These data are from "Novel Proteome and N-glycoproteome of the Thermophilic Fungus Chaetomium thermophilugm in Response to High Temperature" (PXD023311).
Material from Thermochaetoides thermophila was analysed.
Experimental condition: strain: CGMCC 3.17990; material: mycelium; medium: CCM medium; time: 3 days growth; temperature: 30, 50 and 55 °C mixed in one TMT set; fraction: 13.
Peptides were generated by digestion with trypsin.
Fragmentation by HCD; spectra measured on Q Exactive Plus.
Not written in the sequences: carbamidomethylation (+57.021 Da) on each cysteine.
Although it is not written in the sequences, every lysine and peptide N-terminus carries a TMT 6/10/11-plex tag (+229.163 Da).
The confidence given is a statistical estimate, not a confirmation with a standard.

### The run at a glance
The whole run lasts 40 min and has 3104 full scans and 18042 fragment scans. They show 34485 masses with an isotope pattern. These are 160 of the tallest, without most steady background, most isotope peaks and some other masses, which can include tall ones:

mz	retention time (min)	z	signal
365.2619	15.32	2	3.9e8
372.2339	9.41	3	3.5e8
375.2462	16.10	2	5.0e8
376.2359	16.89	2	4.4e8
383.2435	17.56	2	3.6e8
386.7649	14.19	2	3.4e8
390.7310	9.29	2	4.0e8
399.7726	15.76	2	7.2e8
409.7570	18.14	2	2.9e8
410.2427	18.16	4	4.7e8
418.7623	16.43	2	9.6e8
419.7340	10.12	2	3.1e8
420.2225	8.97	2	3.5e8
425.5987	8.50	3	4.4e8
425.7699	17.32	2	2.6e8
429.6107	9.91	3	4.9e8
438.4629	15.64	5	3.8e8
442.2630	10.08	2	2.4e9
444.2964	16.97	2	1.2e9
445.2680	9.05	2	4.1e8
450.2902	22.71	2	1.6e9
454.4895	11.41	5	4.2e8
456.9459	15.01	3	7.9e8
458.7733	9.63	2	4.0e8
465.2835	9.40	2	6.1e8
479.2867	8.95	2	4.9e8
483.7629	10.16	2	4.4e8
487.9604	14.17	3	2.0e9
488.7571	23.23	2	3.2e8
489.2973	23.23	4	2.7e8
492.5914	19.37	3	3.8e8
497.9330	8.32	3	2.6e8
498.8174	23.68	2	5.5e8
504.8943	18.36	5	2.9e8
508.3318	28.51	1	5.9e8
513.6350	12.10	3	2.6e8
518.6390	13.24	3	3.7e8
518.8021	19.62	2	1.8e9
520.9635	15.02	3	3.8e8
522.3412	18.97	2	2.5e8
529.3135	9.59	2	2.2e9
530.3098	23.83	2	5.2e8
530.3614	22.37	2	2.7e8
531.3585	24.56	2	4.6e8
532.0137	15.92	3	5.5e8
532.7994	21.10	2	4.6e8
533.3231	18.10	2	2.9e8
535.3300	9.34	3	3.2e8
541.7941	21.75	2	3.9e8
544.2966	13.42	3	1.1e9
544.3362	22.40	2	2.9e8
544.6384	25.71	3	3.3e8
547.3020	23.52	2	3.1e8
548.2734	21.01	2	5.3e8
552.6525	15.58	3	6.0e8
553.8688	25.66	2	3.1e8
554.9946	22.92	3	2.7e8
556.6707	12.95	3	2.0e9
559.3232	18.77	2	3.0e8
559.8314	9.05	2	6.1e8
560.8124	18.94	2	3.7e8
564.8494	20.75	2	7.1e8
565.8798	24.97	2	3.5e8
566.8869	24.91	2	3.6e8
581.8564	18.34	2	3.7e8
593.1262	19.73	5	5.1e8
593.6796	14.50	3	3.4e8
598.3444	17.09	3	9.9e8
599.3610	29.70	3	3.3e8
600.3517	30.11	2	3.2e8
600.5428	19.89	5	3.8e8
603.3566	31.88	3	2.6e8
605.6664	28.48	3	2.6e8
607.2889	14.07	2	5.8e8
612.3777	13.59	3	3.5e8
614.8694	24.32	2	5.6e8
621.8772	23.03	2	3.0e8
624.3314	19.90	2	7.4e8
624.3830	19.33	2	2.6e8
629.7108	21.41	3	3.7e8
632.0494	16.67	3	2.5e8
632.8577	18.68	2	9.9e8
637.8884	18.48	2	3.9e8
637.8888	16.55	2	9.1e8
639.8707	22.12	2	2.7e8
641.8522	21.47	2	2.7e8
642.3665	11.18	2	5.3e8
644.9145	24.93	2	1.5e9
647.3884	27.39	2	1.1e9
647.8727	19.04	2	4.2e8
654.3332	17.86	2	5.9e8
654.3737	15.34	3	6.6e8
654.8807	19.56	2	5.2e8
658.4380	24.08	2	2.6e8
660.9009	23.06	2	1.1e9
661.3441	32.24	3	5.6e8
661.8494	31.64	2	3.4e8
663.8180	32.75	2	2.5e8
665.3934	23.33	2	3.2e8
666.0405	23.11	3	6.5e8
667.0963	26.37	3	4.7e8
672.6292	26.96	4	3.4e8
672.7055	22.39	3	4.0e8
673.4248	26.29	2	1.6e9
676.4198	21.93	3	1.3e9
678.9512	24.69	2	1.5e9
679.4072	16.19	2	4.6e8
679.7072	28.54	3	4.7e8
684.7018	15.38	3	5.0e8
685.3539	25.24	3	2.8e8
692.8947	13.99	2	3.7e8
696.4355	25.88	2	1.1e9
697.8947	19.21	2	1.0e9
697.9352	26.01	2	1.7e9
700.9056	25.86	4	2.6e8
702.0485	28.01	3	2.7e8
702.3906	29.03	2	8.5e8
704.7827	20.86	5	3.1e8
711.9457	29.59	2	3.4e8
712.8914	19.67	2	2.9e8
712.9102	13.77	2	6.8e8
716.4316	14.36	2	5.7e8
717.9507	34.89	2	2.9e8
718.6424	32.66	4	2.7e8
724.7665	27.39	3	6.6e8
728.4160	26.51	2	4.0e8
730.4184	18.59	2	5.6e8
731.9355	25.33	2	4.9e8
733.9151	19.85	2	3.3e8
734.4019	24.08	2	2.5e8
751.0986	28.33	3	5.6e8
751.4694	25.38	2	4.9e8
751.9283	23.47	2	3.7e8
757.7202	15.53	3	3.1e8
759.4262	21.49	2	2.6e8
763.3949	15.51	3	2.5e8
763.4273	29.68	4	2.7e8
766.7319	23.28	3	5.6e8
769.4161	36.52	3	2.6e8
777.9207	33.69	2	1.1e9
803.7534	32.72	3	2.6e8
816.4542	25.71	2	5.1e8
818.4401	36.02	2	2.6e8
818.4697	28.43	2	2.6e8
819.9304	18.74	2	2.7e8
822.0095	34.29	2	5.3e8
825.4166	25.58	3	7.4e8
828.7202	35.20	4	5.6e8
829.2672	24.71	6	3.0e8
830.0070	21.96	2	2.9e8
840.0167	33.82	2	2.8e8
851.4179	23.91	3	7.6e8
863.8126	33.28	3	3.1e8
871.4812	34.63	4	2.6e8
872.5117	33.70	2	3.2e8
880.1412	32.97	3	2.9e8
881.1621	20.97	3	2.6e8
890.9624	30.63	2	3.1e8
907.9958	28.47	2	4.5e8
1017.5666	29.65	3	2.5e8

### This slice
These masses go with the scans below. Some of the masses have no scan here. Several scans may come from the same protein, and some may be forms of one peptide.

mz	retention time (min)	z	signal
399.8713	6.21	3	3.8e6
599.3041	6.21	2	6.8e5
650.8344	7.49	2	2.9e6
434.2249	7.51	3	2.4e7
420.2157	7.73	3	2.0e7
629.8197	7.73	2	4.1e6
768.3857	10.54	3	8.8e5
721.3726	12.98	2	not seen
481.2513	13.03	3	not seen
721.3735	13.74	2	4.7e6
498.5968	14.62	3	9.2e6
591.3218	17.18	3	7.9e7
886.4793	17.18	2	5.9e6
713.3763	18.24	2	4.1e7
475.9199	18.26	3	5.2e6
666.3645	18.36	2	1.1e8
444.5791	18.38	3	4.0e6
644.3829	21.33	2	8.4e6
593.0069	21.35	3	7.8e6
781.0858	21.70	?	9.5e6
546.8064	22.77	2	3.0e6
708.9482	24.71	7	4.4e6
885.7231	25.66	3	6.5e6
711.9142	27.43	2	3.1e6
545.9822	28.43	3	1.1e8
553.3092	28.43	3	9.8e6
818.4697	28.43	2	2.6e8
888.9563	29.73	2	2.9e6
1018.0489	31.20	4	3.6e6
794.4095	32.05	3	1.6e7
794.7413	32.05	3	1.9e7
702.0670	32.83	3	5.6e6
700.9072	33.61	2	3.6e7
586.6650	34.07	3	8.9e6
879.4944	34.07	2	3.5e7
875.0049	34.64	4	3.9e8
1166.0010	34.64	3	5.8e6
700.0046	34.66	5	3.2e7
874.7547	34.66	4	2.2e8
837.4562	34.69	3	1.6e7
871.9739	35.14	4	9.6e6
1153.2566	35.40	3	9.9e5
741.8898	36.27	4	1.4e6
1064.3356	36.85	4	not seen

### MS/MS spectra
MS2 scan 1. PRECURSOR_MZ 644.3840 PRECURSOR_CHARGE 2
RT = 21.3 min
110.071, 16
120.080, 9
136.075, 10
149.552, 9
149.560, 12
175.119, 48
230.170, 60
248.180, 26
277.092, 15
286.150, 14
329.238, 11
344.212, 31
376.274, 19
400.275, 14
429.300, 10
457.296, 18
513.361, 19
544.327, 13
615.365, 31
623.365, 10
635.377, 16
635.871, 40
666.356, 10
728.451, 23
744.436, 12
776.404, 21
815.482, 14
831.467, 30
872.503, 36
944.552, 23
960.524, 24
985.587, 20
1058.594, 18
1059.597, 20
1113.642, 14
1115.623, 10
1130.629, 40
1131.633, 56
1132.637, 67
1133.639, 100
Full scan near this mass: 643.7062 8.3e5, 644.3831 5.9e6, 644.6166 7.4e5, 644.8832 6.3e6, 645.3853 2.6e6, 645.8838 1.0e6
Peptide matches:
* NLSALSGLQR: 99%
Peaks accounted for:
175.12  y(1)
230.17  cleaved tag
286.15  y(2)-NH3
344.21  b(1)
429.30  a(2)
457.30  b(2)
544.33  b(3)
615.37  b(4)
635.38  parent-H2O++
635.87  parent-NH3++
728.45  b(5)
744.44  y(7)
815.48  b(6)
831.47  y(8)
872.50  b(7)
944.55  y(9)
985.59  b(8)
1113.64  b(9)

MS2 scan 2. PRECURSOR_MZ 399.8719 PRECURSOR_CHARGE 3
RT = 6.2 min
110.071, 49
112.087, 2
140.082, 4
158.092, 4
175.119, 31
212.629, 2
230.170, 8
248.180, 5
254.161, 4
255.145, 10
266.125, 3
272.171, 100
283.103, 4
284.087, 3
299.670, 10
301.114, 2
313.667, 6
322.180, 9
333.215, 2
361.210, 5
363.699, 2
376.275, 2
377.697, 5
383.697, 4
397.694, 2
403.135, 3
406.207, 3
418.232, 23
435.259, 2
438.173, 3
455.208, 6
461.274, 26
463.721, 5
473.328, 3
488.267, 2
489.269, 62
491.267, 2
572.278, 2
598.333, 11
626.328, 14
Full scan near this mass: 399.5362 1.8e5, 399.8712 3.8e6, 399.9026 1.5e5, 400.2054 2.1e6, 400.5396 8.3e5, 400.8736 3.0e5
Peptide matches:
* MGAHQGDPR: 99%
Peaks accounted for:
110.07  Imm-H
112.09  Imm-R-NH3
158.09  y(1)-NH3
175.12  y(1)
230.17  cleaved tag
254.16  y(2)-H2O
255.15  y(2)-NH3
266.13  int(HQ)
272.17  y(2)
301.11  int(QGD)
313.67  b(4)++
333.22  a(1)
361.21  b(1)
377.70  b(5)++
397.69  b(6)-NH3++
406.21  b(6)++
418.23  b(2)
438.17  int(HQGD)
455.21  b(7)-NH3++
461.27  a(3)
463.72  b(7)++
489.27  b(3)
572.28  y(5)
598.33  a(4)
626.33  b(4)

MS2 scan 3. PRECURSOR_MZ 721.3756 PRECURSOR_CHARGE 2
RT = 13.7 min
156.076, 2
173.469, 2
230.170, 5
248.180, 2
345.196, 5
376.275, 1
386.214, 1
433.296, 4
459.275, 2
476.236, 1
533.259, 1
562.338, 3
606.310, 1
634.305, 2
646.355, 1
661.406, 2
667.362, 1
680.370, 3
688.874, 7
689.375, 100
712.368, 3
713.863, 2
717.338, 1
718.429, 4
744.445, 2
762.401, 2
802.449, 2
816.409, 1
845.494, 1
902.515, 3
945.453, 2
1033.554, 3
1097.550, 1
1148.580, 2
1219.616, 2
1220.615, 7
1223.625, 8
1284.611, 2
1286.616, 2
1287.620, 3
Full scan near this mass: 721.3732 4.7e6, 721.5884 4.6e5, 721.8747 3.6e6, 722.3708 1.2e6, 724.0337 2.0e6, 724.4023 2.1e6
Peptide matches:
* DMGTM(ox)VEGK: 90%
Peaks accounted for:
230.17  cleaved tag
345.20  b(1)
376.28  y(1)
433.30  y(2)
476.24  b(2)
533.26  b(3)
562.34  y(3)
606.31  a(4)
634.31  b(4)
661.41  y(4)
689.38  parent-CH4SO++
712.37  parent-H2O++
717.34  b(5)-CH4SO
744.45  y(5)-CH4SO
816.41  b(6)-CH4SO
845.49  y(6)-CH4SO
902.52  y(7)-CH4SO
945.45  b(7)-CH4SO
1033.55  y(8)-CH4SO
1097.55  y(8)

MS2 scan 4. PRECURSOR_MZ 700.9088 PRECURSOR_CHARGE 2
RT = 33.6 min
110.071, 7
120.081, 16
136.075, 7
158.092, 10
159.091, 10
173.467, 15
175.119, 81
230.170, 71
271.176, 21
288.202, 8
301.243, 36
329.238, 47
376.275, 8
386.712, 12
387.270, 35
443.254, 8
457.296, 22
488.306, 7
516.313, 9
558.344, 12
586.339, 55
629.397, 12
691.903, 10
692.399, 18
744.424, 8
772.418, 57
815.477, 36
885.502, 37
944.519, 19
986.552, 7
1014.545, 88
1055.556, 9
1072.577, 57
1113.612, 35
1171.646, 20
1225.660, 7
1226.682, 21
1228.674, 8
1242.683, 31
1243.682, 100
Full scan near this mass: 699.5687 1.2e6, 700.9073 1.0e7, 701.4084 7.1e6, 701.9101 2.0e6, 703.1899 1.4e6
Peptide matches:
* VQEWLEVLR: 99%
Peaks accounted for:
158.09  y(1)-NH3
159.09  Imm-W
175.12  y(1)
230.17  cleaved tag
271.18  y(2)-NH3
288.20  y(2)
301.24  a(1)
329.24  b(1)
387.27  y(3)
457.30  b(2)
516.31  y(4)
558.34  a(3)
586.34  b(3)
629.40  y(5)
691.90  parent-H2O++
692.40  parent-NH3++
744.42  a(4)
772.42  b(4)
815.48  y(6)
885.50  b(5)
944.52  y(7)
986.55  a(6)
1014.55  b(6)
1055.56  y(8)-NH3
1072.58  y(8)
1113.61  b(7)

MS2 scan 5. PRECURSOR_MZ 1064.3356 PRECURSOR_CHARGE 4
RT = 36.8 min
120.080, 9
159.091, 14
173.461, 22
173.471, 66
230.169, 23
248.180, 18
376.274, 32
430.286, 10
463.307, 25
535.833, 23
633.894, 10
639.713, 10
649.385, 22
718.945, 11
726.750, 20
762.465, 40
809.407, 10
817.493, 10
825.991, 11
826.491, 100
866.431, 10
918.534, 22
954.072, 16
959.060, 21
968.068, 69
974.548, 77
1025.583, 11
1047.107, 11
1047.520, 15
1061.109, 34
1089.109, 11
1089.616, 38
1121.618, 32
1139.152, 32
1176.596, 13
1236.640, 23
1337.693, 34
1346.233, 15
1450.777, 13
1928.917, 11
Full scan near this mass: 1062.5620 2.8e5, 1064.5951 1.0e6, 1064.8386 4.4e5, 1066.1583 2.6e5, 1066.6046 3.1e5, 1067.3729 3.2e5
Peptide matches:
* SIPDAKPVGLSQPSVWGVLDGELITDFPDIWSK: 99%
Peaks accounted for:
120.08  Imm-F
159.09  Imm-W
230.17  cleaved tag
376.27  y(1)
430.29  b(2)
463.31  y(2)
535.83  b(6)++
633.89  b(8)++
649.39  y(3)
718.95  b(10)++
762.47  y(4)
817.49  b(12)-H2O++
826.49  b(12)++
918.53  b(14)++
959.06  b(15)-H2O++
968.07  b(15)++
974.55  y(6)
1061.11  b(16)++
1089.62  b(17)++
1121.62  y(7)
1139.15  b(18)++
1236.64  y(8)
1337.69  y(9)
1346.23  b(22)++
1450.78  y(10)

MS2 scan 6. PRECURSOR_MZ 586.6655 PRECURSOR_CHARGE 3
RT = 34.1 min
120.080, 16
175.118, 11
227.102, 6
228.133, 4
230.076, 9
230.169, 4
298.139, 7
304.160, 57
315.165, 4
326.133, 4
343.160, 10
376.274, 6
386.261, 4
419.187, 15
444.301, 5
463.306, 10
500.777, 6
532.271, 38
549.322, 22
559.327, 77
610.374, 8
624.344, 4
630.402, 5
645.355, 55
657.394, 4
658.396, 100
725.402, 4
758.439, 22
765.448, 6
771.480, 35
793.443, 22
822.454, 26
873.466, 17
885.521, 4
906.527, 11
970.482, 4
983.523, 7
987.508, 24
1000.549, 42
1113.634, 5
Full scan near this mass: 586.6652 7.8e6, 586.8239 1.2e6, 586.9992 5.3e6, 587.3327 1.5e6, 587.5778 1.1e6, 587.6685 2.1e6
Peptide matches:
* TLDVLNDLLIDER: 99%
Peaks accounted for:
175.12  y(1)
228.13  int(LN)
230.08  int(ND)
230.17  cleaved tag
304.16  y(2)
343.16  int(LND)
419.19  y(3)
444.30  b(2)
532.27  y(4)
559.33  b(3)
630.40  a(4)
645.36  y(5)
658.40  b(4)
758.44  y(6)
771.48  b(5)
873.47  y(7)
885.52  b(6)
970.48  y(8)-NH3
983.52  b(7)-NH3
987.51  y(8)
1000.55  b(7)
1113.63  b(8)

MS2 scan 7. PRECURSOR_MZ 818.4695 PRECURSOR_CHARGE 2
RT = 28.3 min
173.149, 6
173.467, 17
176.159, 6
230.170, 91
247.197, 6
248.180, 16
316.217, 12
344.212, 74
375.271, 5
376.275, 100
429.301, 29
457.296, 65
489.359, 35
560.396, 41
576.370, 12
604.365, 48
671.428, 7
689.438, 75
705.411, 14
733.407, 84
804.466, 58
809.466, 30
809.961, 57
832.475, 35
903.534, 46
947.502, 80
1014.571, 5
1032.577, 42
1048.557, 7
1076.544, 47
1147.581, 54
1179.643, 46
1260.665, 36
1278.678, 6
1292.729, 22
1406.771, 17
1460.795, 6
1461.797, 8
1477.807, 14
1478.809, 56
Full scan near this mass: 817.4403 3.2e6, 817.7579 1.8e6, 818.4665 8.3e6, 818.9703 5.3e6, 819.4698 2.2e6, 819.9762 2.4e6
Peptide matches:
* NLFEVDEAIK: 99%
Peaks accounted for:
230.17  cleaved tag
316.22  a(1)
344.21  b(1)
376.28  y(1)
429.30  a(2)
457.30  b(2)
489.36  y(2)
560.40  y(3)
576.37  a(3)
604.37  b(3)
671.43  y(4)-H2O
689.44  y(4)
705.41  a(4)
733.41  b(4)
804.47  y(5)
809.47  parent-H2O++
809.96  parent-NH3++
832.48  b(5)
903.53  y(6)
947.50  b(6)
1014.57  y(7)-H2O
1032.58  y(7)
1076.54  b(7)
1147.58  b(8)
1179.64  y(8)
1260.67  b(9)
1292.73  y(9)

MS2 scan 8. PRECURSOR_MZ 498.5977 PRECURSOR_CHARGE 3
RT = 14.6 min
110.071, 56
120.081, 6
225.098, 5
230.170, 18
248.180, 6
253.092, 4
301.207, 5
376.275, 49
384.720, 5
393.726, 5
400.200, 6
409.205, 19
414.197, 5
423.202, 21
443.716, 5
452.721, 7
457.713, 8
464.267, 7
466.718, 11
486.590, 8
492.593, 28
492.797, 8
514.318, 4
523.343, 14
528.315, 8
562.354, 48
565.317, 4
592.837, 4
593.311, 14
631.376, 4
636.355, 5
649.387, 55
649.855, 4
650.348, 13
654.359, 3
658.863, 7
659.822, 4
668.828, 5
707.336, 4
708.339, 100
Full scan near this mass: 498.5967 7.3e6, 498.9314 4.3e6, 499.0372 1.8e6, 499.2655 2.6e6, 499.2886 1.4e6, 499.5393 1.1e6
Peptide matches:
* AYEDHSWK: 99%
Peaks accounted for:
110.07  Imm-H
225.10  int(HS)
230.17  cleaved tag
253.09  int(DH)
301.21  b(1)
376.28  y(1)
384.72  y(4)-H2O++
393.73  y(4)++
414.20  b(5)-H2O++
423.20  b(5)++
457.71  b(6)-H2O++
464.27  b(2)
466.72  b(6)++
492.59  parent-H2O+++
562.35  y(2)
565.32  a(3)
593.31  b(3)
631.38  y(3)-H2O
649.39  y(3)
708.34  b(4)

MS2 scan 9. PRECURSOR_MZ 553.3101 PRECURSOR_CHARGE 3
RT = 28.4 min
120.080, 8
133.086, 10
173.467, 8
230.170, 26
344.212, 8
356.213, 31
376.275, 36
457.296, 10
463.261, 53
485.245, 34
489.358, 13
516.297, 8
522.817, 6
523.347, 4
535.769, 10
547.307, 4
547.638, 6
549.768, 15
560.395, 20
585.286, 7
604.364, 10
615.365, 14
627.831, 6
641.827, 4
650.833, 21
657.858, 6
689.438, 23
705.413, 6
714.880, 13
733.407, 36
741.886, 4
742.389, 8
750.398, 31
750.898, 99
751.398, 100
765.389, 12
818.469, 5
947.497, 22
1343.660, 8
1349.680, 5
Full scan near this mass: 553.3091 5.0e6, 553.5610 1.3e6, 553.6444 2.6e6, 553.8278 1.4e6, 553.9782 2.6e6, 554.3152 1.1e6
Relative to scan 7, this peptide measures about 21.98 Da heavier. Recurring here: that scan's b(1), b(2), b(3), b(4), y(1), y(2), y(3) and y(4).
Peptide matches:
* NLFEVDEAIK + a sodium ion in place of a proton (+21.982 Da) (site open): 90%
Peaks accounted for:
120.08  Imm-F
230.17  cleaved tag
344.21  b(1)
376.28  y(1)
457.30  b(2)
463.26  y(6)++
489.36  y(2)
547.31  parent-H2O+++
547.64  parent-NH3+++
560.40  y(3)
604.36  b(3)
657.86  y(9)++
689.44  y(4)
705.41  a(4)
733.41  b(4)

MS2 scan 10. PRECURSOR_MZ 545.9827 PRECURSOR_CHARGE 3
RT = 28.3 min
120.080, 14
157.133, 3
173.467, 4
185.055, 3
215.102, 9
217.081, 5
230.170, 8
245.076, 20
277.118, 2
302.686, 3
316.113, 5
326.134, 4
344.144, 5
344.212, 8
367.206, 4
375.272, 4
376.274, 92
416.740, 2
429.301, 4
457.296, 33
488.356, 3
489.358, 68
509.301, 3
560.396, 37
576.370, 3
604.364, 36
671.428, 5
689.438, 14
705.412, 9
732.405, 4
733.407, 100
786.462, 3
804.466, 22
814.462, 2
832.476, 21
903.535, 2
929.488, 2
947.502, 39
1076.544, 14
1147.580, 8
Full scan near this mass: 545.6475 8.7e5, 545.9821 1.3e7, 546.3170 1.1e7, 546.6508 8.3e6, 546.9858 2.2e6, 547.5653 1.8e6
Same neutral mass as scan 7, at another charge and at about the same time. Shared peaks include that scan's b(7), b(8), y(1), y(2), y(3), y(4), y(5) and y(6).
Peptide matches:
* NLFEVDEAIK: 99%
Peaks accounted for:
120.08  Imm-F
215.10  int(VD)
217.08  int(DE-CO)
230.17  cleaved tag
245.08  int(DE)
277.12  int(FE)
316.11  int(DEA)
326.13  int(EVD-H2O)
344.14  int(EVD)
344.21  b(1)
376.27  y(1)
429.30  a(2)
457.30  b(2)
489.36  y(2)
560.40  y(3)
576.37  a(3)
604.36  b(3)
671.43  y(4)-H2O
689.44  y(4)
705.41  a(4)
733.41  b(4)
786.46  y(5)-H2O
804.47  y(5)
814.46  b(5)-H2O
832.48  b(5)
903.54  y(6)
929.49  b(6)-H2O
947.50  b(6)
1076.54  b(7)
1147.58  b(8)

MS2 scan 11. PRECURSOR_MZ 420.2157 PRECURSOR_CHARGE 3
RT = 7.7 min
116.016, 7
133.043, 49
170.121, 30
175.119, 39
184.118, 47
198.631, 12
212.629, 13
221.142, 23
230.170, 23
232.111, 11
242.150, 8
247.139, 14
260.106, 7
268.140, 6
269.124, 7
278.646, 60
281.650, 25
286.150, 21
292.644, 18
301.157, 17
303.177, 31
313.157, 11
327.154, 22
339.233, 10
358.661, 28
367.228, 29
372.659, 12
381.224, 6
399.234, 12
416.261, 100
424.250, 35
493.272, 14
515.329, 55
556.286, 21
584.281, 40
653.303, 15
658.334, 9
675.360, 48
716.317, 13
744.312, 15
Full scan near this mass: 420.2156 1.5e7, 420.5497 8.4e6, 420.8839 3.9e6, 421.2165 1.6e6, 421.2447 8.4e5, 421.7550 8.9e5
Peptide matches:
* HGCCVLQR: 99%
Peaks accounted for:
133.04  Imm-C(cam)
175.12  y(1)
184.12  b(1)++
212.63  b(2)++
230.17  cleaved tag
232.11  int(CV-CO)
242.15  int(LQ)
260.11  int(CV)
286.15  y(2)-NH3
292.64  b(3)++
303.18  y(2)
339.23  a(1)
367.23  b(1)
372.66  b(4)++
399.23  y(3)-NH3
416.26  y(3)
424.25  b(2)
515.33  y(4)
556.29  a(3)
584.28  b(3)
658.33  y(5)-NH3
675.36  y(5)
716.32  a(4)
744.31  b(4)

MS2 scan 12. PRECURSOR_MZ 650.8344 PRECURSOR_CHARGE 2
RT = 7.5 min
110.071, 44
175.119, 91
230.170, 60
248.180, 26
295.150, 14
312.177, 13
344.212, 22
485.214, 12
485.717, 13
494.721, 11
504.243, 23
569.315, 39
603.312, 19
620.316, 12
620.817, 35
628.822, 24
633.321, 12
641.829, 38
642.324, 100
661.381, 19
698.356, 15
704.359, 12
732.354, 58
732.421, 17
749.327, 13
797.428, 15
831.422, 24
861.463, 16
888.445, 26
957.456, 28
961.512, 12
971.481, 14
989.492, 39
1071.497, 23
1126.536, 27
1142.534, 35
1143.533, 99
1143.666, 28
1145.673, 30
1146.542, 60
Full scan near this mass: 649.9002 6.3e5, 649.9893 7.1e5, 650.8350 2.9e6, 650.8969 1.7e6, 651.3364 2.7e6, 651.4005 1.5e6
Peptide matches:
* NCVEVGTHR: 99%
Peaks accounted for:
110.07  Imm-H
175.12  y(1)
230.17  cleaved tag
295.15  y(2)-NH3
312.18  y(2)
344.21  b(1)
504.24  b(2)
569.32  y(5)
603.31  b(3)
641.83  parent-H2O++
642.32  parent-NH3++
698.36  y(6)
704.36  a(4)
732.35  b(4)
797.43  y(7)
831.42  b(5)
888.45  b(6)
957.46  y(8)
971.48  b(7)-H2O
989.49  b(7)
Further peaks fit a co-eluting peptide: CAQCHTVEAGGGNK, 3+, precursor 649.66. Ions: y(5) 661.38, y(6) 732.42, b(4) 749.33, y(7) 861.46

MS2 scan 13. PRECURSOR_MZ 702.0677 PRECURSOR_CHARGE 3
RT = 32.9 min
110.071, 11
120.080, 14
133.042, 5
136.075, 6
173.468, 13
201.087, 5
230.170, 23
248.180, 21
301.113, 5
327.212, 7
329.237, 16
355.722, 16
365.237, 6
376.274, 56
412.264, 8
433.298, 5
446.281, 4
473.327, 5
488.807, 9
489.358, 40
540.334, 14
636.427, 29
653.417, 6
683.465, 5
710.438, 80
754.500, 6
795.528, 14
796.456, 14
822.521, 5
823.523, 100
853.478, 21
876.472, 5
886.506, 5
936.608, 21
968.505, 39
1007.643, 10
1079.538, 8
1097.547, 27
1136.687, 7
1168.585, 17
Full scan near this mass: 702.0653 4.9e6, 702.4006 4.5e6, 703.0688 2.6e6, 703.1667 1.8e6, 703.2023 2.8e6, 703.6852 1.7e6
Peptide matches:
* VPNLGLIAEN(deam)GCFLK: 99%
Peaks accounted for:
120.08  Imm-F
133.04  Imm-C(cam)
201.09  int(AE)
230.17  cleaved tag
329.24  b(1)
376.27  y(1)
489.36  y(2)
540.33  b(3)
636.43  y(3)
653.42  b(4)
710.44  b(5)
795.53  a(6)
796.46  y(4)
823.52  b(6)
853.48  y(5)
936.61  b(7)
968.51  y(6)
1007.64  b(8)
1079.54  y(7)-H2O
1097.55  y(7)
1136.69  b(9)
1168.59  y(8)

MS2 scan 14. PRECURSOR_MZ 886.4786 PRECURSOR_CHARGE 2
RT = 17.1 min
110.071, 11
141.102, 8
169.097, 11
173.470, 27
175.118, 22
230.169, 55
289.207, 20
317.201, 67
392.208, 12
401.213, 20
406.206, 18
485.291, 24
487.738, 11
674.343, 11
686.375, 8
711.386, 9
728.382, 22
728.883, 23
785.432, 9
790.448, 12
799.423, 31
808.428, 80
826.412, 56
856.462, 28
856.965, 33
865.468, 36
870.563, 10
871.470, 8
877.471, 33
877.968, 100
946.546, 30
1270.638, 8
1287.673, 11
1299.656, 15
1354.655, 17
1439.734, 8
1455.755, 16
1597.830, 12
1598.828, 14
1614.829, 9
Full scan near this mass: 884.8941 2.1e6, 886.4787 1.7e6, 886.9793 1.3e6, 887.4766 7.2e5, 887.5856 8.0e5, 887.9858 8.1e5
Peptide matches:
* SPAPEDIYLRPER: 99%
Peaks accounted for:
141.10  int(PA-CO)
169.10  int(PA)
175.12  y(1)
230.17  cleaved tag
289.21  a(1)
317.20  b(1)
401.21  y(3)
485.29  b(3)
686.38  b(10)++
711.39  b(5)
728.38  y(12)++
728.88  y(12)++ isotope
799.42  b(12)++
826.41  b(6)
877.47  parent-H2O++
877.97  parent-NH3++
946.55  y(7)
1270.64  y(10)-NH3
1287.67  y(10)
1455.76  y(12)
1597.83  b(12)
1598.83  b(12) isotope

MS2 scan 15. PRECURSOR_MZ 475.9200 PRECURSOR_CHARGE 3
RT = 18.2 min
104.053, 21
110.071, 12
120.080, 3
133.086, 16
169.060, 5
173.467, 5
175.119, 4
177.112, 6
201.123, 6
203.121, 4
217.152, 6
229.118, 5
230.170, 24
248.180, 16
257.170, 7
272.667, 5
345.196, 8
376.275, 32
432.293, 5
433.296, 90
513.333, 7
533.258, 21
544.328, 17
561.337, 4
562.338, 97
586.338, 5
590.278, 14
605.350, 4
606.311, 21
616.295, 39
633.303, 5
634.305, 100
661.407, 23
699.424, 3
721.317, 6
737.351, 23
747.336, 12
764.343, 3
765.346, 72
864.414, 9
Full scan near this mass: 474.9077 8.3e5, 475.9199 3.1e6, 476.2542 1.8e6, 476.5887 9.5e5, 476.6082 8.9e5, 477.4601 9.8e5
Against scan 3, this peptide measures about 16.00 Da lighter. Shared peaks include that scan's b(1), b(3), b(4), y(1), y(2), y(3) and y(4).
Peptide matches:
* DMGTMVEGK: 99%
Peaks accounted for:
104.05  Imm-M
201.12  int(VE-CO)
217.15  y(2)++
229.12  int(VE)
230.17  cleaved tag
272.67  y(3)-H2O++
345.20  b(1)
376.28  y(1)
433.30  y(2)
533.26  b(3)
544.33  y(3)-H2O
562.34  y(3)
606.31  a(4)
616.30  b(4)-H2O
634.31  b(4)
661.41  y(4)
737.35  a(5)
747.34  b(5)-H2O
765.35  b(5)
864.41  b(6)

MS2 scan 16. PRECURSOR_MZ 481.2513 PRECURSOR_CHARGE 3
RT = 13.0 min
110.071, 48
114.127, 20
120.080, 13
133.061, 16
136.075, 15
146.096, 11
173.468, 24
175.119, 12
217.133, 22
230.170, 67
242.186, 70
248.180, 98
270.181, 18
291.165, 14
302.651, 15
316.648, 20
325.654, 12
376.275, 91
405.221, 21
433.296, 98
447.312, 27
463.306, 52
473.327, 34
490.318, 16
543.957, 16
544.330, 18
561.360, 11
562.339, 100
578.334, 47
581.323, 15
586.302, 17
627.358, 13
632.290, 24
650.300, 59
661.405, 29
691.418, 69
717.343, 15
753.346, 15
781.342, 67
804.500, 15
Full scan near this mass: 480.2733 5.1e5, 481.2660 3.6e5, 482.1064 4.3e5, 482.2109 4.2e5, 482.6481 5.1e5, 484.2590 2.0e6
The same neutral mass as scan 3, in a different charge state. A modification may sit on another residue here, which would move the fragments between the two sites. The peaks in common include scan 3's y(1), y(2), y(3) and y(4).
Peptide matches:
* DM(ox)GTMVEGK: 99%
Peaks accounted for:
230.17  cleaved tag
376.28  y(1)
433.30  y(2)
544.33  y(3)-H2O
562.34  y(3)
586.30  b(4)-CH4SO
632.29  b(4)-H2O
650.30  b(4)
661.41  y(4)
717.34  b(5)-CH4SO
753.35  a(5)
781.34  b(5)

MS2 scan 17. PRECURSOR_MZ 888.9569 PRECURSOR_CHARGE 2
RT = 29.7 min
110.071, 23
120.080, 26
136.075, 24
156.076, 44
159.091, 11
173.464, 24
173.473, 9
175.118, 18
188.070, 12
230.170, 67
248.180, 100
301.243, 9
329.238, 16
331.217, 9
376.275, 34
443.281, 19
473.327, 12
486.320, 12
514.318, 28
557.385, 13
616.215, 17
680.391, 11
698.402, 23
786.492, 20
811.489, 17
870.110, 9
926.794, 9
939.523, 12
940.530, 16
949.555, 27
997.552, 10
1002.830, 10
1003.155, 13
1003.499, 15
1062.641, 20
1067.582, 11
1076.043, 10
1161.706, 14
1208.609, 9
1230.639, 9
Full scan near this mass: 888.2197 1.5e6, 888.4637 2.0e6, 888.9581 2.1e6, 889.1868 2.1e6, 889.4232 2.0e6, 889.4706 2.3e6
Peptide matches:
* TILTQYLVGCDGAH: 99%
Peaks accounted for:
110.07  Imm-H
136.08  Imm-Y
156.08  y(1)
230.17  cleaved tag
331.22  b(1)
557.39  b(3)
616.22  y(6)
786.49  b(5)
949.56  b(6)
1062.64  b(7)
1161.71  b(8)

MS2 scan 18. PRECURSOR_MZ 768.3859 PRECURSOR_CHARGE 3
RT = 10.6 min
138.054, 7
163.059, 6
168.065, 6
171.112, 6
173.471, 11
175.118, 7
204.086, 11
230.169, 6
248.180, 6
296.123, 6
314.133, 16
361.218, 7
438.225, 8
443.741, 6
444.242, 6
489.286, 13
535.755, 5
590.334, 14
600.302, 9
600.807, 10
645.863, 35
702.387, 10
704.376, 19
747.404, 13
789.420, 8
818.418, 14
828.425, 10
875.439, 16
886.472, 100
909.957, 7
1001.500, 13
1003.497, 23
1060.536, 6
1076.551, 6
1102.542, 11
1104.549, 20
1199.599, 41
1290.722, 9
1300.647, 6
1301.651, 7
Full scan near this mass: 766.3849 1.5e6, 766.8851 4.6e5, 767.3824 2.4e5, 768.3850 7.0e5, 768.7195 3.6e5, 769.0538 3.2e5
Peptide matches:
* GTTTNNGQTPTDPSGGQVSVR: 99%
Peaks accounted for:
175.12  y(1)
230.17  cleaved tag
296.12  int(PTD-H2O)
314.13  int(PTD)
361.22  y(3)
443.74  y(9)++
444.24  y(9)++ isotope
489.29  b(3)
590.33  b(4)
600.30  y(12)++
600.81  y(12)++ isotope
702.39  y(7)
704.38  b(5)
789.42  y(8)
818.42  b(6)
875.44  b(7)
886.47  y(9)
1001.50  y(10)
1003.50  b(8)
1076.55  a(9)
1102.54  y(11)
1104.55  b(9)
1199.60  y(12)
1300.65  y(13)
1301.65  y(13) isotope

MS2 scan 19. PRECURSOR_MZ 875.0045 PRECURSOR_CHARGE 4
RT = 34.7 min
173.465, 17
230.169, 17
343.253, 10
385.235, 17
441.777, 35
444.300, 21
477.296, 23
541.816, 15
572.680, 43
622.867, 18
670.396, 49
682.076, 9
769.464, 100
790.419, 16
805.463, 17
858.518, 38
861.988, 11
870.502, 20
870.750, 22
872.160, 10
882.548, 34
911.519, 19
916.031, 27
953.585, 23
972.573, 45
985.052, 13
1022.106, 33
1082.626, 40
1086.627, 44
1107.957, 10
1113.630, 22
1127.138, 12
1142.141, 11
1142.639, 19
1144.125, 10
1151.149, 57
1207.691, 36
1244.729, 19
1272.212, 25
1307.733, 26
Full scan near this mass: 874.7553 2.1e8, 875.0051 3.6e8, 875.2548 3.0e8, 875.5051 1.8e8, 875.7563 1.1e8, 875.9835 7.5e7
Peptide matches:
* LTPEVLAEIEEVLDNKPKPVNTFGR selected as M+1: 99%
Peaks accounted for:
230.17  cleaved tag
343.25  b(1)
444.30  b(2)
572.68  y(11)+++
622.87  y(9)++
670.40  b(4)
769.46  b(5)
790.42  y(7)
805.46  y(17)+++
858.52  y(11)++
870.50  parent-NH3++++
870.75  parent-NH3++++ isotope
872.16  y(19)+++
882.55  b(6)
916.03  y(12)++
953.59  b(7)
972.57  y(13)++
1022.11  y(14)++
1082.63  b(8)
1086.63  y(15)++
1107.96  b(24)+++
1142.14  y(16)-H2O++
1142.64  y(16)-NH3++
1151.15  y(16)++
1207.69  y(17)++
1244.73  y(9)
1272.21  y(18)++
1307.73  y(19)++

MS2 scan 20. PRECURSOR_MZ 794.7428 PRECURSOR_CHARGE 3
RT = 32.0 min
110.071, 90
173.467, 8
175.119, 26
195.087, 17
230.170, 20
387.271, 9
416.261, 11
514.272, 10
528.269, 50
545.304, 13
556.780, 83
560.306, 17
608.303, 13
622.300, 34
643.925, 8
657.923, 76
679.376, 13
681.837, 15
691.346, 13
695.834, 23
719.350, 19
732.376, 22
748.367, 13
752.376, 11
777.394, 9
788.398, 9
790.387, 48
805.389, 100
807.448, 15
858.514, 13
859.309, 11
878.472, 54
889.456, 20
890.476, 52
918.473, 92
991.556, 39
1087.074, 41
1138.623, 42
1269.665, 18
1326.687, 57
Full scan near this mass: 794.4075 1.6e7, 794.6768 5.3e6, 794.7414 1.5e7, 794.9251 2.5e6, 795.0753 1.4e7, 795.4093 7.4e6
Peptide matches:
* GCLMGGIHGMFLAQYEVLR selected as M+1: 99%
Peaks accounted for:
110.07  Imm-H
175.12  y(1)
195.09  int(HG)
230.17  cleaved tag
387.27  y(3)
528.27  b(8)++
556.78  b(9)++
560.31  b(3)
622.30  b(10)++
679.38  y(5)
691.35  b(4)
695.83  b(11)++
732.38  y(12)++
748.37  b(5)
752.38  b(12)++
777.39  a(6)
788.40  parent-H2O+++
805.39  b(6)
878.47  y(7)
890.48  a(7)
918.47  b(7)
991.56  y(8)
1138.62  y(9)
1269.67  y(10)
1326.69  y(11)

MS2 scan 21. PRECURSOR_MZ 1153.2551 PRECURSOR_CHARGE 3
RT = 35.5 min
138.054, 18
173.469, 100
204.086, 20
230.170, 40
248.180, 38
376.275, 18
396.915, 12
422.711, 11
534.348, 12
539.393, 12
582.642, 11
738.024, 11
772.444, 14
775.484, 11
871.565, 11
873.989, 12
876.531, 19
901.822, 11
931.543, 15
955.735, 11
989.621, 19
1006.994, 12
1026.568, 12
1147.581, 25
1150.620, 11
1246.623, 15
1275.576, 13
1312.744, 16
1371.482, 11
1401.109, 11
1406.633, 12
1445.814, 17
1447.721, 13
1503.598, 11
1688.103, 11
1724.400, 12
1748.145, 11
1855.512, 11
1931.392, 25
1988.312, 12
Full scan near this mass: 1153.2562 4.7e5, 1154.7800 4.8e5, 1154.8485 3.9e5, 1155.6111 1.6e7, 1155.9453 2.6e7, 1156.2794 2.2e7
Peptide matches:
* AGSNQESTELCPGWGEVLHWLTIQASK selected as M+1: 90%
Peaks accounted for:
230.17  cleaved tag
376.28  y(1)
534.35  y(3)
775.48  y(5)
876.53  y(6)
989.62  y(7)
1246.62  b(10)
1312.74  y(9)
1406.63  b(11)

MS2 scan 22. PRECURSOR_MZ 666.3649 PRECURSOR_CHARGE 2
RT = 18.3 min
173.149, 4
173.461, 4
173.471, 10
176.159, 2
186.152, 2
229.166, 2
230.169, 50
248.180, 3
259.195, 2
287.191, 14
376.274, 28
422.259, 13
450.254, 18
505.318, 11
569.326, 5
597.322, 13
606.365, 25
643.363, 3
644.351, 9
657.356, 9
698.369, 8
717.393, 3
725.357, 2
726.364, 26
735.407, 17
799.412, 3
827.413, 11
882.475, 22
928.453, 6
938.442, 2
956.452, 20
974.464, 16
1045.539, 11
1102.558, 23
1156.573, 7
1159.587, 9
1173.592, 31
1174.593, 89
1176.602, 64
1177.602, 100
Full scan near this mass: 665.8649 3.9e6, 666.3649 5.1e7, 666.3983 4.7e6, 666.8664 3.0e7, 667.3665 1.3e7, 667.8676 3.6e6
Peptide matches:
* GYFETEK: 99%
Peaks accounted for:
230.17  cleaved tag
259.20  a(1)
287.19  b(1)
376.27  y(1)
422.26  a(2)
450.25  b(2)
505.32  y(2)
569.33  a(3)
597.32  b(3)
606.37  y(3)
657.36  parent-H2O++
698.37  a(4)
717.39  y(4)-H2O
726.36  b(4)
735.41  y(4)
799.41  a(5)
827.41  b(5)
882.48  y(5)
928.45  a(6)
938.44  b(6)-H2O
956.45  b(6)
1045.54  y(6)

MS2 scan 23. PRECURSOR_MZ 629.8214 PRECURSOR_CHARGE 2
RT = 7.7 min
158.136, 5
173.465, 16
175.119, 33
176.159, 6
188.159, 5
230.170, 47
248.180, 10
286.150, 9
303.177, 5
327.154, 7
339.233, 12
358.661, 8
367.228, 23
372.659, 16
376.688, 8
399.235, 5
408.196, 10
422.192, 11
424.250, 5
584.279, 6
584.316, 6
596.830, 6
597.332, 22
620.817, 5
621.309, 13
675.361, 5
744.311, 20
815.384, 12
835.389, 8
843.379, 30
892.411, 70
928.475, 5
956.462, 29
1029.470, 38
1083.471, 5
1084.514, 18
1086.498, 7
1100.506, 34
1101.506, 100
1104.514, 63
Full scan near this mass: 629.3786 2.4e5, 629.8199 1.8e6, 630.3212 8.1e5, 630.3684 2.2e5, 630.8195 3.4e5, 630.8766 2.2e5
Same neutral mass as scan 11, at another charge and at about the same time. The peaks in common include scan 11's b(1), b(2), b(3), b(4), b(4)++, y(1), y(2) and y(5).
Peptide matches:
* HGCCVLQR: 99%
Peaks accounted for:
175.12  y(1)
230.17  cleaved tag
286.15  y(2)-NH3
303.18  y(2)
339.23  a(1)
367.23  b(1)
372.66  b(4)++
399.24  y(3)-NH3
422.19  b(5)++
424.25  b(2)
584.28  b(3)
620.82  parent-H2O++
621.31  parent-NH3++
675.36  y(5)
744.31  b(4)
815.38  a(5)
835.39  y(6)
843.38  b(5)
892.41  y(7)
956.46  b(6)
1084.51  b(7)

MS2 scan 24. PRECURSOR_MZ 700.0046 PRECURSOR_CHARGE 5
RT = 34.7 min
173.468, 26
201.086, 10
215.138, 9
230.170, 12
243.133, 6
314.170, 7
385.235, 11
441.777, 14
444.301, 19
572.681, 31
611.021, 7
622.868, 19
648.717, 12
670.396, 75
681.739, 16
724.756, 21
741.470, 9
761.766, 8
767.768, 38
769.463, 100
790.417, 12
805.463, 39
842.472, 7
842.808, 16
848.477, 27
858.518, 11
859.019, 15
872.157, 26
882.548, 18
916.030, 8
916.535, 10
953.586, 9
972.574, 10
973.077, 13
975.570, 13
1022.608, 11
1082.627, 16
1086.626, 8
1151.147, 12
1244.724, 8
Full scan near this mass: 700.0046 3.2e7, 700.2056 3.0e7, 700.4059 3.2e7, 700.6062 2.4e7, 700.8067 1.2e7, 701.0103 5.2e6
Peptide matches:
* LTPEVLAEIEEVLDNKPKPVNTFGR: 99%
Peaks accounted for:
201.09  int(AE)
215.14  int(EI-CO)
230.17  cleaved tag
243.13  int(EI)
314.17  int(LAE)
444.30  b(2)
572.68  y(11)+++
611.02  y(12)+++
622.87  y(9)++
648.72  y(13)+++
670.40  b(4)
681.74  y(14)+++
724.76  y(15)+++
741.47  a(5)
767.77  y(16)+++
769.46  b(5)
790.42  y(7)
805.46  y(17)+++
848.48  y(18)+++
858.52  y(11)++
859.02  y(11)++ isotope
872.16  y(19)+++
882.55  b(6)
916.03  y(12)++
916.54  y(12)++ isotope
953.59  b(7)
972.57  y(13)++
973.08  y(13)++ isotope
1082.63  b(8)
1086.63  y(15)++
1151.15  y(16)++
1244.72  y(9)

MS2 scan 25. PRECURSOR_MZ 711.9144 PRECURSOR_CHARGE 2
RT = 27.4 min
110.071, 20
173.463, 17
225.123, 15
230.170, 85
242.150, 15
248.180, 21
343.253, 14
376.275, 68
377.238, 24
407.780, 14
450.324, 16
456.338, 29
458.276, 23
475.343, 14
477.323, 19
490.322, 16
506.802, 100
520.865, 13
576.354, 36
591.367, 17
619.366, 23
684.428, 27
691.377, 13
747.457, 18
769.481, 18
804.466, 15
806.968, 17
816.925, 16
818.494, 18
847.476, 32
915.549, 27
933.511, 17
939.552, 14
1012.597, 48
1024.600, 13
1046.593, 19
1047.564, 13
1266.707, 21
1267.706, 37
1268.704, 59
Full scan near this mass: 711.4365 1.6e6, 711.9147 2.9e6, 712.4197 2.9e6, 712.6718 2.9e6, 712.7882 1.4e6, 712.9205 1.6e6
Peptide matches:
* FLELDAEK: 99%
Peaks accounted for:
230.17  cleaved tag
376.28  y(1)
377.24  b(1)
490.32  b(2)
576.35  y(3)
591.37  a(3)
619.37  b(3)
691.38  y(4)
804.47  y(5)
847.48  b(5)
933.51  y(6)
1046.59  y(7)
1047.56  b(7)

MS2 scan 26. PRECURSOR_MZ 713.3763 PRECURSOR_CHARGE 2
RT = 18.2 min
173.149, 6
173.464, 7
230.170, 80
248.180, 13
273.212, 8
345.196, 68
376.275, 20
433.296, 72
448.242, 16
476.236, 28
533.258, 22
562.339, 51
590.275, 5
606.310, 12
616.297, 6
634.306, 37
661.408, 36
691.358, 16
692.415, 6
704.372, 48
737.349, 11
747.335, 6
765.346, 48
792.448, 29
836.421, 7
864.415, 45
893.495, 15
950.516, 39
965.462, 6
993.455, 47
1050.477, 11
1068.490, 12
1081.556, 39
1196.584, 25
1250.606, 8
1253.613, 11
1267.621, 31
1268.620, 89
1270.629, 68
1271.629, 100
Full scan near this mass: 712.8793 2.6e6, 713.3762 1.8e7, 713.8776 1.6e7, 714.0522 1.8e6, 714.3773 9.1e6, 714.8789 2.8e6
The same neutral mass as scan 15, in a different charge state and at about the same time. Shared peaks include that scan's b(3), b(4), b(5), b(6), y(1), y(2), y(3) and y(4).
Peptide matches:
* DMGTMVEGK: 99%
Peaks accounted for:
230.17  cleaved tag
345.20  b(1)
376.28  y(1)
433.30  y(2)
448.24  a(2)
476.24  b(2)
533.26  b(3)
562.34  y(3)
606.31  a(4)
616.30  b(4)-H2O
634.31  b(4)
661.41  y(4)
704.37  parent-H2O++
737.35  a(5)
747.34  b(5)-H2O
765.35  b(5)
792.45  y(5)
836.42  a(6)
864.42  b(6)
893.50  y(6)
950.52  y(7)
965.46  a(7)
993.46  b(7)
1050.48  b(8)
1081.56  y(8)

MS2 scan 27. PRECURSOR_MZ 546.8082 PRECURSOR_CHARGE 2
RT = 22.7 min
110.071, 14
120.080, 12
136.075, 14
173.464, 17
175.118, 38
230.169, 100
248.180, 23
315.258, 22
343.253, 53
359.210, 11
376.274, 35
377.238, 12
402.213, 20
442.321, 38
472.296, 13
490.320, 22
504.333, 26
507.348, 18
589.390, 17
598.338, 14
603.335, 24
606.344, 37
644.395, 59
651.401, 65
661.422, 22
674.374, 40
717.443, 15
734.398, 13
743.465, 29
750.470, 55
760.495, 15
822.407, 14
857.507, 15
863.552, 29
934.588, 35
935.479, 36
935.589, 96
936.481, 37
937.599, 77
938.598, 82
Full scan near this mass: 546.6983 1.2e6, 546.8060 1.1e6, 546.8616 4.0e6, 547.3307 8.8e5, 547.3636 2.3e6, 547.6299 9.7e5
Peptide matches:
* EIMAPFR: 90%
Peaks accounted for:
120.08  Imm-F
175.12  y(1)
230.17  cleaved tag
359.21  b(1)
402.21  y(3)-NH3
472.30  b(2)
603.34  b(3)
674.37  b(4)
734.40  y(6)

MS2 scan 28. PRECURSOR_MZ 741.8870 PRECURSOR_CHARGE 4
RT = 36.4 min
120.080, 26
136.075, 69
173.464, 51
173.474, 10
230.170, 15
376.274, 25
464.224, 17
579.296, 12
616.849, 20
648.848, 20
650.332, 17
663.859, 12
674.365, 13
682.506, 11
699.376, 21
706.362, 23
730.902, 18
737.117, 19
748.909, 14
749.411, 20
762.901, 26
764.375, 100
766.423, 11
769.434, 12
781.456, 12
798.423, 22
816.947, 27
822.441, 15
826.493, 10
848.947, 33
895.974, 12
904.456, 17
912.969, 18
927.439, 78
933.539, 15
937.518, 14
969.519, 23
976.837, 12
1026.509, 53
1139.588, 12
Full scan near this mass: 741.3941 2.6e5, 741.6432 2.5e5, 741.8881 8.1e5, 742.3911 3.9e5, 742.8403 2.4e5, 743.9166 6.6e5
Peptide matches:
* DSFANYVIQTALDYATANM(ox)KPR selected as M+1: 99%
Peaks accounted for:
120.08  Imm-F
136.08  Imm-Y
230.17  cleaved tag
579.30  b(3)
616.85  y(9)-CH4SO++
648.85  y(9)++
650.33  b(4)
674.37  y(10)-CH4SO++
706.36  y(10)++
730.90  y(11)-CH4SO++
762.90  y(11)++
764.38  b(5)
766.42  y(12)-CH4SO++
798.42  y(12)++
816.95  y(13)-CH4SO++
848.95  y(13)++
904.46  y(14)-NH3++
912.97  y(14)++
927.44  b(6)
937.52  y(15)-CH4SO++
969.52  y(15)++
1026.51  b(7)
1139.59  b(8)

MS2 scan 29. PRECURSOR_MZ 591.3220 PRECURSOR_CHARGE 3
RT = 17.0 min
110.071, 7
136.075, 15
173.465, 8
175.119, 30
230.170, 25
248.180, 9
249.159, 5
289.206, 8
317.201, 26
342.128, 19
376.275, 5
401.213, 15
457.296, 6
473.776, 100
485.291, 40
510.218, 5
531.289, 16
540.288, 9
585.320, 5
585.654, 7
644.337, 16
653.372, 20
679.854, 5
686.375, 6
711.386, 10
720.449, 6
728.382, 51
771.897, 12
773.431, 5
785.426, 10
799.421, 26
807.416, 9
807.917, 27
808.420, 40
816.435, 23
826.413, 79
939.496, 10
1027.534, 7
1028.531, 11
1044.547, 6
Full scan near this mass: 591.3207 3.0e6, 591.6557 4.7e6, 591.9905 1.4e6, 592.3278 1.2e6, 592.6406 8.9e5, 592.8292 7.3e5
The same neutral mass as scan 14, at another charge and at about the same time. Recurring here: that scan's b(3), b(5), b(6), b(10)++, b(12)++, y(1), y(3) and y(12)++.
Peptide matches:
* SPAPEDIYLRPER: 99%
Peaks accounted for:
136.08  Imm-Y
175.12  y(1)
230.17  cleaved tag
289.21  a(1)
317.20  b(1)
342.13  int(PED)
401.21  y(3)
457.30  a(3)
473.78  y(7)++
485.29  b(3)
510.22  int(PAPED)
531.29  y(8)++
540.29  y(4)-NH3
585.32  parent-H2O+++
585.65  parent-H2O+++ isotope
644.34  y(10)++
653.37  y(5)-NH3
679.85  y(11)++
686.38  b(10)++
711.39  b(5)
728.38  y(12)++
799.42  b(12)++
816.44  y(6)-NH3
826.41  b(6)
939.50  b(7)
1044.55  y(8)-NH3

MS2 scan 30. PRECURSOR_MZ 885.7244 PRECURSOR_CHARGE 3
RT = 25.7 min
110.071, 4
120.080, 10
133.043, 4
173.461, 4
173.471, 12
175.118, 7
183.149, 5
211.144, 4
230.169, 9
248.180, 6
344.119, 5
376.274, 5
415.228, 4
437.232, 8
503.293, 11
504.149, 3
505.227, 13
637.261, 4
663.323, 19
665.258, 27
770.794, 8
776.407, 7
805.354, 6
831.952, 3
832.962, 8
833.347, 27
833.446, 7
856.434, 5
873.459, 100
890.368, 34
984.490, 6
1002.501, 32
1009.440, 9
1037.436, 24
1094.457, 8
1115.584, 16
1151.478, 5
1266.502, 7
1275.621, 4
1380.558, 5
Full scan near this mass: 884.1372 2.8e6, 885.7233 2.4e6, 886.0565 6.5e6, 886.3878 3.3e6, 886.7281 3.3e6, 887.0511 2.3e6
Peptide matches:
* CDCPAGFGGDNCLEPLCGSLAR: 99%
Peaks accounted for:
120.08  Imm-F
133.04  Imm-C(cam)
175.12  y(1)
183.15  int(PL-CO)
211.14  int(PL)
230.17  cleaved tag
344.12  int(GGDN)
437.23  y(8)++
503.29  y(5)
505.23  b(2)
637.26  a(3)
663.32  y(6)
665.26  b(3)
776.41  y(7)
805.35  a(5)
833.35  b(5)
856.43  y(8)-NH3
873.46  y(8)
890.37  b(6)
984.49  y(9)-H2O
1002.50  y(9)
1009.44  a(7)
1037.44  b(7)
1094.46  b(8)
1115.58  y(10)
1151.48  b(9)
1266.50  b(10)
1275.62  y(11)
1380.56  b(11)

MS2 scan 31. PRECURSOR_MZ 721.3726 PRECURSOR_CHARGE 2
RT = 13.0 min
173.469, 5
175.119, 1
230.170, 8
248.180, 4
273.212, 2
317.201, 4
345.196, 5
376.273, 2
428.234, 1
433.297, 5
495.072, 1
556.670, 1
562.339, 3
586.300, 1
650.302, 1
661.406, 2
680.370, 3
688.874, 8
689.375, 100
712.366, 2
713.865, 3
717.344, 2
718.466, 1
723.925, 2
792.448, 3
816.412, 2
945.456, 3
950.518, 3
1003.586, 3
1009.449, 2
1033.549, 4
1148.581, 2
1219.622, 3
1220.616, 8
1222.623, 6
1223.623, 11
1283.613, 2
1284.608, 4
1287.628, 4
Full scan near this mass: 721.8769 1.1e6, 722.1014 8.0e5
The same neutral mass as scan 16, at another charge and at about the same time. The peaks in common include scan 16's b(4), y(1), y(2), y(3) and y(4).
Peptide matches:
* DM(ox)GTMVEGK: 90%
Peaks accounted for:
230.17  cleaved tag
317.20  a(1)
345.20  b(1)
376.27  y(1)
428.23  b(2)-CH4SO
433.30  y(2)
562.34  y(3)
586.30  b(4)-CH4SO
650.30  b(4)
661.41  y(4)
689.38  parent-CH4SO++
712.37  parent-H2O++
717.34  b(5)-CH4SO
792.45  y(5)
816.41  b(6)-CH4SO
945.46  b(7)-CH4SO
950.52  y(7)
1009.45  b(7)
1033.55  y(8)-CH4SO

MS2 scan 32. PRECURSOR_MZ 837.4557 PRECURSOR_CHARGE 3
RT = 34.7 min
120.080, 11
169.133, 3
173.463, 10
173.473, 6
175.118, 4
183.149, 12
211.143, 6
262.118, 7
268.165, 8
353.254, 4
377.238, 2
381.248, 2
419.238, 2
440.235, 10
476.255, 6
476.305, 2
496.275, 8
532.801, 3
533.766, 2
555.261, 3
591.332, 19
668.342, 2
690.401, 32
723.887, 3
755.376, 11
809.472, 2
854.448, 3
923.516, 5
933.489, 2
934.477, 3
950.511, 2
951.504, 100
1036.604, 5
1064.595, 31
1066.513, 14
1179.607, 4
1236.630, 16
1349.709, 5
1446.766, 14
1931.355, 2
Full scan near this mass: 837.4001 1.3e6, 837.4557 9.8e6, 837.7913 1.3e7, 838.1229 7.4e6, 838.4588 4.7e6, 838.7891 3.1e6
Peptide matches:
* FVDVFNLPIGIDPVSLDQHR: 99%
Peaks accounted for:
120.08  Imm-F
175.12  y(1)
183.15  int(LP-CO)
211.14  int(LP)
262.12  int(FN)
268.17  int(PIG)
377.24  b(1)
381.25  int(LPIG)
440.24  y(3)
476.26  y(8)++
476.31  b(2)
496.28  int(PIGID)
533.77  y(9)++
555.26  y(4)
591.33  b(3)
668.34  y(5)
690.40  b(4)
723.89  y(13)++
755.38  y(6)
854.45  y(7)
923.52  a(6)
934.48  b(6)-NH3
951.50  b(6)
1036.60  a(7)
1064.60  b(7)
1179.61  y(10)
1236.63  y(11)
1349.71  y(12)
1446.77  y(13)

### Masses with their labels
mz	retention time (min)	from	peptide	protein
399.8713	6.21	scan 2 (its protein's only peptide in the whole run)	MGAHQGDPR	Uncharacterized protein (G0S6V3) (rests on one peptide)
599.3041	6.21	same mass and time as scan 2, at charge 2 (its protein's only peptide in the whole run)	MGAHQGDPR	Uncharacterized protein (G0S6V3) (rests on one peptide)
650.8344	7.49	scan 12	NCVEVGTHR	Pumilio domain-containing protein (G0RZ87)
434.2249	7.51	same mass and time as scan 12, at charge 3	NCVEVGTHR	Pumilio domain-containing protein (G0RZ87)
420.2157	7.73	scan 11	HGCCVLQR	Pumilio domain-containing protein (G0RZ87)
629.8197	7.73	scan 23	HGCCVLQR	Pumilio domain-containing protein (G0RZ87)
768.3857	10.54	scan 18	GTTTNNGQTPTDPSGGQVSVR	Pumilio domain-containing protein (G0RZ87)
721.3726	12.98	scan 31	DM(ox)GTMVEGK	Elongation factor 1-alpha (G0SAK6)
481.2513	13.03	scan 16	DM(ox)GTMVEGK	Elongation factor 1-alpha (G0SAK6)
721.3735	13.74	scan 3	DMGTM(ox)VEGK	Elongation factor 1-alpha (G0SAK6)
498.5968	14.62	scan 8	AYEDHSWK	Alpha,alpha-trehalose phosphate synthase subunit-like protein (G0SC30)
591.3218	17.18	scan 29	SPAPEDIYLRPER	Phenol 2-monooxygenase-like protein (G0SDZ2)
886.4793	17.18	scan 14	SPAPEDIYLRPER	Phenol 2-monooxygenase-like protein (G0SDZ2)
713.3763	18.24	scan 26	DMGTMVEGK	Elongation factor 1-alpha (G0SAK6)
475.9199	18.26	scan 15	DMGTMVEGK	Elongation factor 1-alpha (G0SAK6)
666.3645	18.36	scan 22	GYFETEK	Elongation factor 1-alpha (G0SAK6)
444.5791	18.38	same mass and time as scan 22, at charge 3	GYFETEK	Elongation factor 1-alpha (G0SAK6)
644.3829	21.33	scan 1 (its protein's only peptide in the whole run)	NLSALSGLQR	Sec39 domain-containing protein (G0SG47) (rests on one peptide)
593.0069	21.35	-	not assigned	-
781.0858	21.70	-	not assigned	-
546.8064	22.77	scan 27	EIMAPFR	Phenol 2-monooxygenase-like protein (G0SDZ2)
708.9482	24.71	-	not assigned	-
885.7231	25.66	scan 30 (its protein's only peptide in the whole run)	CDCPAGFGGDNCLEPLCGSLAR	Uncharacterized protein (G0SBX3) (rests on one peptide)
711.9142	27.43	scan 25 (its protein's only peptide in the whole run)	FLELDAEK	Methyltransferase type 11 domain-containing protein (G0SE37) (rests on one peptide)
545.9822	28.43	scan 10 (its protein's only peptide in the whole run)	NLFEVDEAIK	Ketol-acid reductoisomerase, mitochondrial (G0SDG3) (rests on one peptide)
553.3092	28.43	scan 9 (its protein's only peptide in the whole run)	NLFEVDEAIK, carrying a sodium ion in place of a proton (+21.982 Da) at an undetermined site	Ketol-acid reductoisomerase, mitochondrial (G0SDG3) (rests on one peptide)
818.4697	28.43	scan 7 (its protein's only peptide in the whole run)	NLFEVDEAIK	Ketol-acid reductoisomerase, mitochondrial (G0SDG3) (rests on one peptide)
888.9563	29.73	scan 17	TILTQYLVGCDGAH	Phenol 2-monooxygenase-like protein (G0SDZ2)
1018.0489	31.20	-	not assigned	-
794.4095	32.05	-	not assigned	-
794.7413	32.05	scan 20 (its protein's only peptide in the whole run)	GCLMGGIHGMFLAQYEVLR selected as M+1	Ketol-acid reductoisomerase, mitochondrial (G0SDG3) (rests on one peptide)
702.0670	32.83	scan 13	VPNLGLIAEN(deam)GCFLK	Alpha,alpha-trehalose phosphate synthase subunit-like protein (G0SC30)
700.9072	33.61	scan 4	VQEWLEVLR	Alpha,alpha-trehalose phosphate synthase subunit-like protein (G0SC30)
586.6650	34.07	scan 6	TLDVLNDLLIDER	Alpha,alpha-trehalose phosphate synthase subunit-like protein (G0SC30)
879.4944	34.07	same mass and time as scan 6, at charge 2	TLDVLNDLLIDER	Alpha,alpha-trehalose phosphate synthase subunit-like protein (G0SC30)
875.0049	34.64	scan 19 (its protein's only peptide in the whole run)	LTPEVLAEIEEVLDNKPKPVNTFGR selected as M+1	NADP-dependent oxidoreductase domain-containing protein (G0SI00) (rests on one peptide)
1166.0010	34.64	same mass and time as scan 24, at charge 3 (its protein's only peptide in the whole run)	LTPEVLAEIEEVLDNKPKPVNTFGR	NADP-dependent oxidoreductase domain-containing protein (G0SI00) (rests on one peptide)
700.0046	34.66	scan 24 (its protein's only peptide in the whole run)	LTPEVLAEIEEVLDNKPKPVNTFGR	NADP-dependent oxidoreductase domain-containing protein (G0SI00) (rests on one peptide)
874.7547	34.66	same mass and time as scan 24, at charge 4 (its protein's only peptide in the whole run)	LTPEVLAEIEEVLDNKPKPVNTFGR	NADP-dependent oxidoreductase domain-containing protein (G0SI00) (rests on one peptide)
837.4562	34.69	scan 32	FVDVFNLPIGIDPVSLDQHR	Alpha,alpha-trehalose phosphate synthase subunit-like protein (G0SC30)
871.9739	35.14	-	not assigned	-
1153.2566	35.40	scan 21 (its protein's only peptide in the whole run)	AGSNQESTELCPGWGEVLHWLTIQASK selected as M+1	Sec39 domain-containing protein (G0SG47) (rests on one peptide)
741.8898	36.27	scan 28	DSFANYVIQTALDYATANM(ox)KPR selected as M+1	Pumilio domain-containing protein (G0RZ87)
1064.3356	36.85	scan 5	SIPDAKPVGLSQPSVWGVLDGELITDFPDIWSK	Phenol 2-monooxygenase-like protein (G0SDZ2)

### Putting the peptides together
- Scans 1 and 21: 2 peptides of Sec39 domain-containing protein (CTHT_0065010, G0SG47, Chaetomium thermophilum). These scans cover residues 158-184 and 768-777 of its 872 residues.
- Scans 3, 15, 16, 22, 26 and 31: 2 peptides of Elongation factor 1-alpha (CTHT_0042620, G0SAK6, Chaetomium thermophilum). These scans cover residues 360-366 and 529-537 of its 718 residues.
- Scans 4, 6, 8, 13 and 32: 5 peptides of Alpha,alpha-trehalose phosphate synthase subunit-like protein (CTHT_0055710, G0SC30, Chaetomium thermophilum). These scans cover residues 256-263, 376-395, 400-408, 671-683 and 704-718 of its 905 residues.
- Scans 5, 14, 17, 27 and 29: 4 peptides of Phenol 2-monooxygenase-like protein (CTHT_0053520, G0SDZ2, Chaetomium thermophilum). These scans cover residues 228-241, 247-279, 328-334 and 556-568 of its 683 residues.
- Scans 7, 9, 10 and 20: 2 peptides of Ketol-acid reductoisomerase, mitochondrial (CTHT_0051680, G0SDG3, Chaetomium thermophilum). These scans cover residues 136-145 and 270-288 of its 405 residues.
- Scans 11, 12, 18, 23 and 28: 4 peptides of Pumilio domain-containing protein (CTHT_0002090, G0RZ87, Chaetomium thermophilum). These scans cover residues 742-758, 859-880 and 912-932 of its 1033 residues.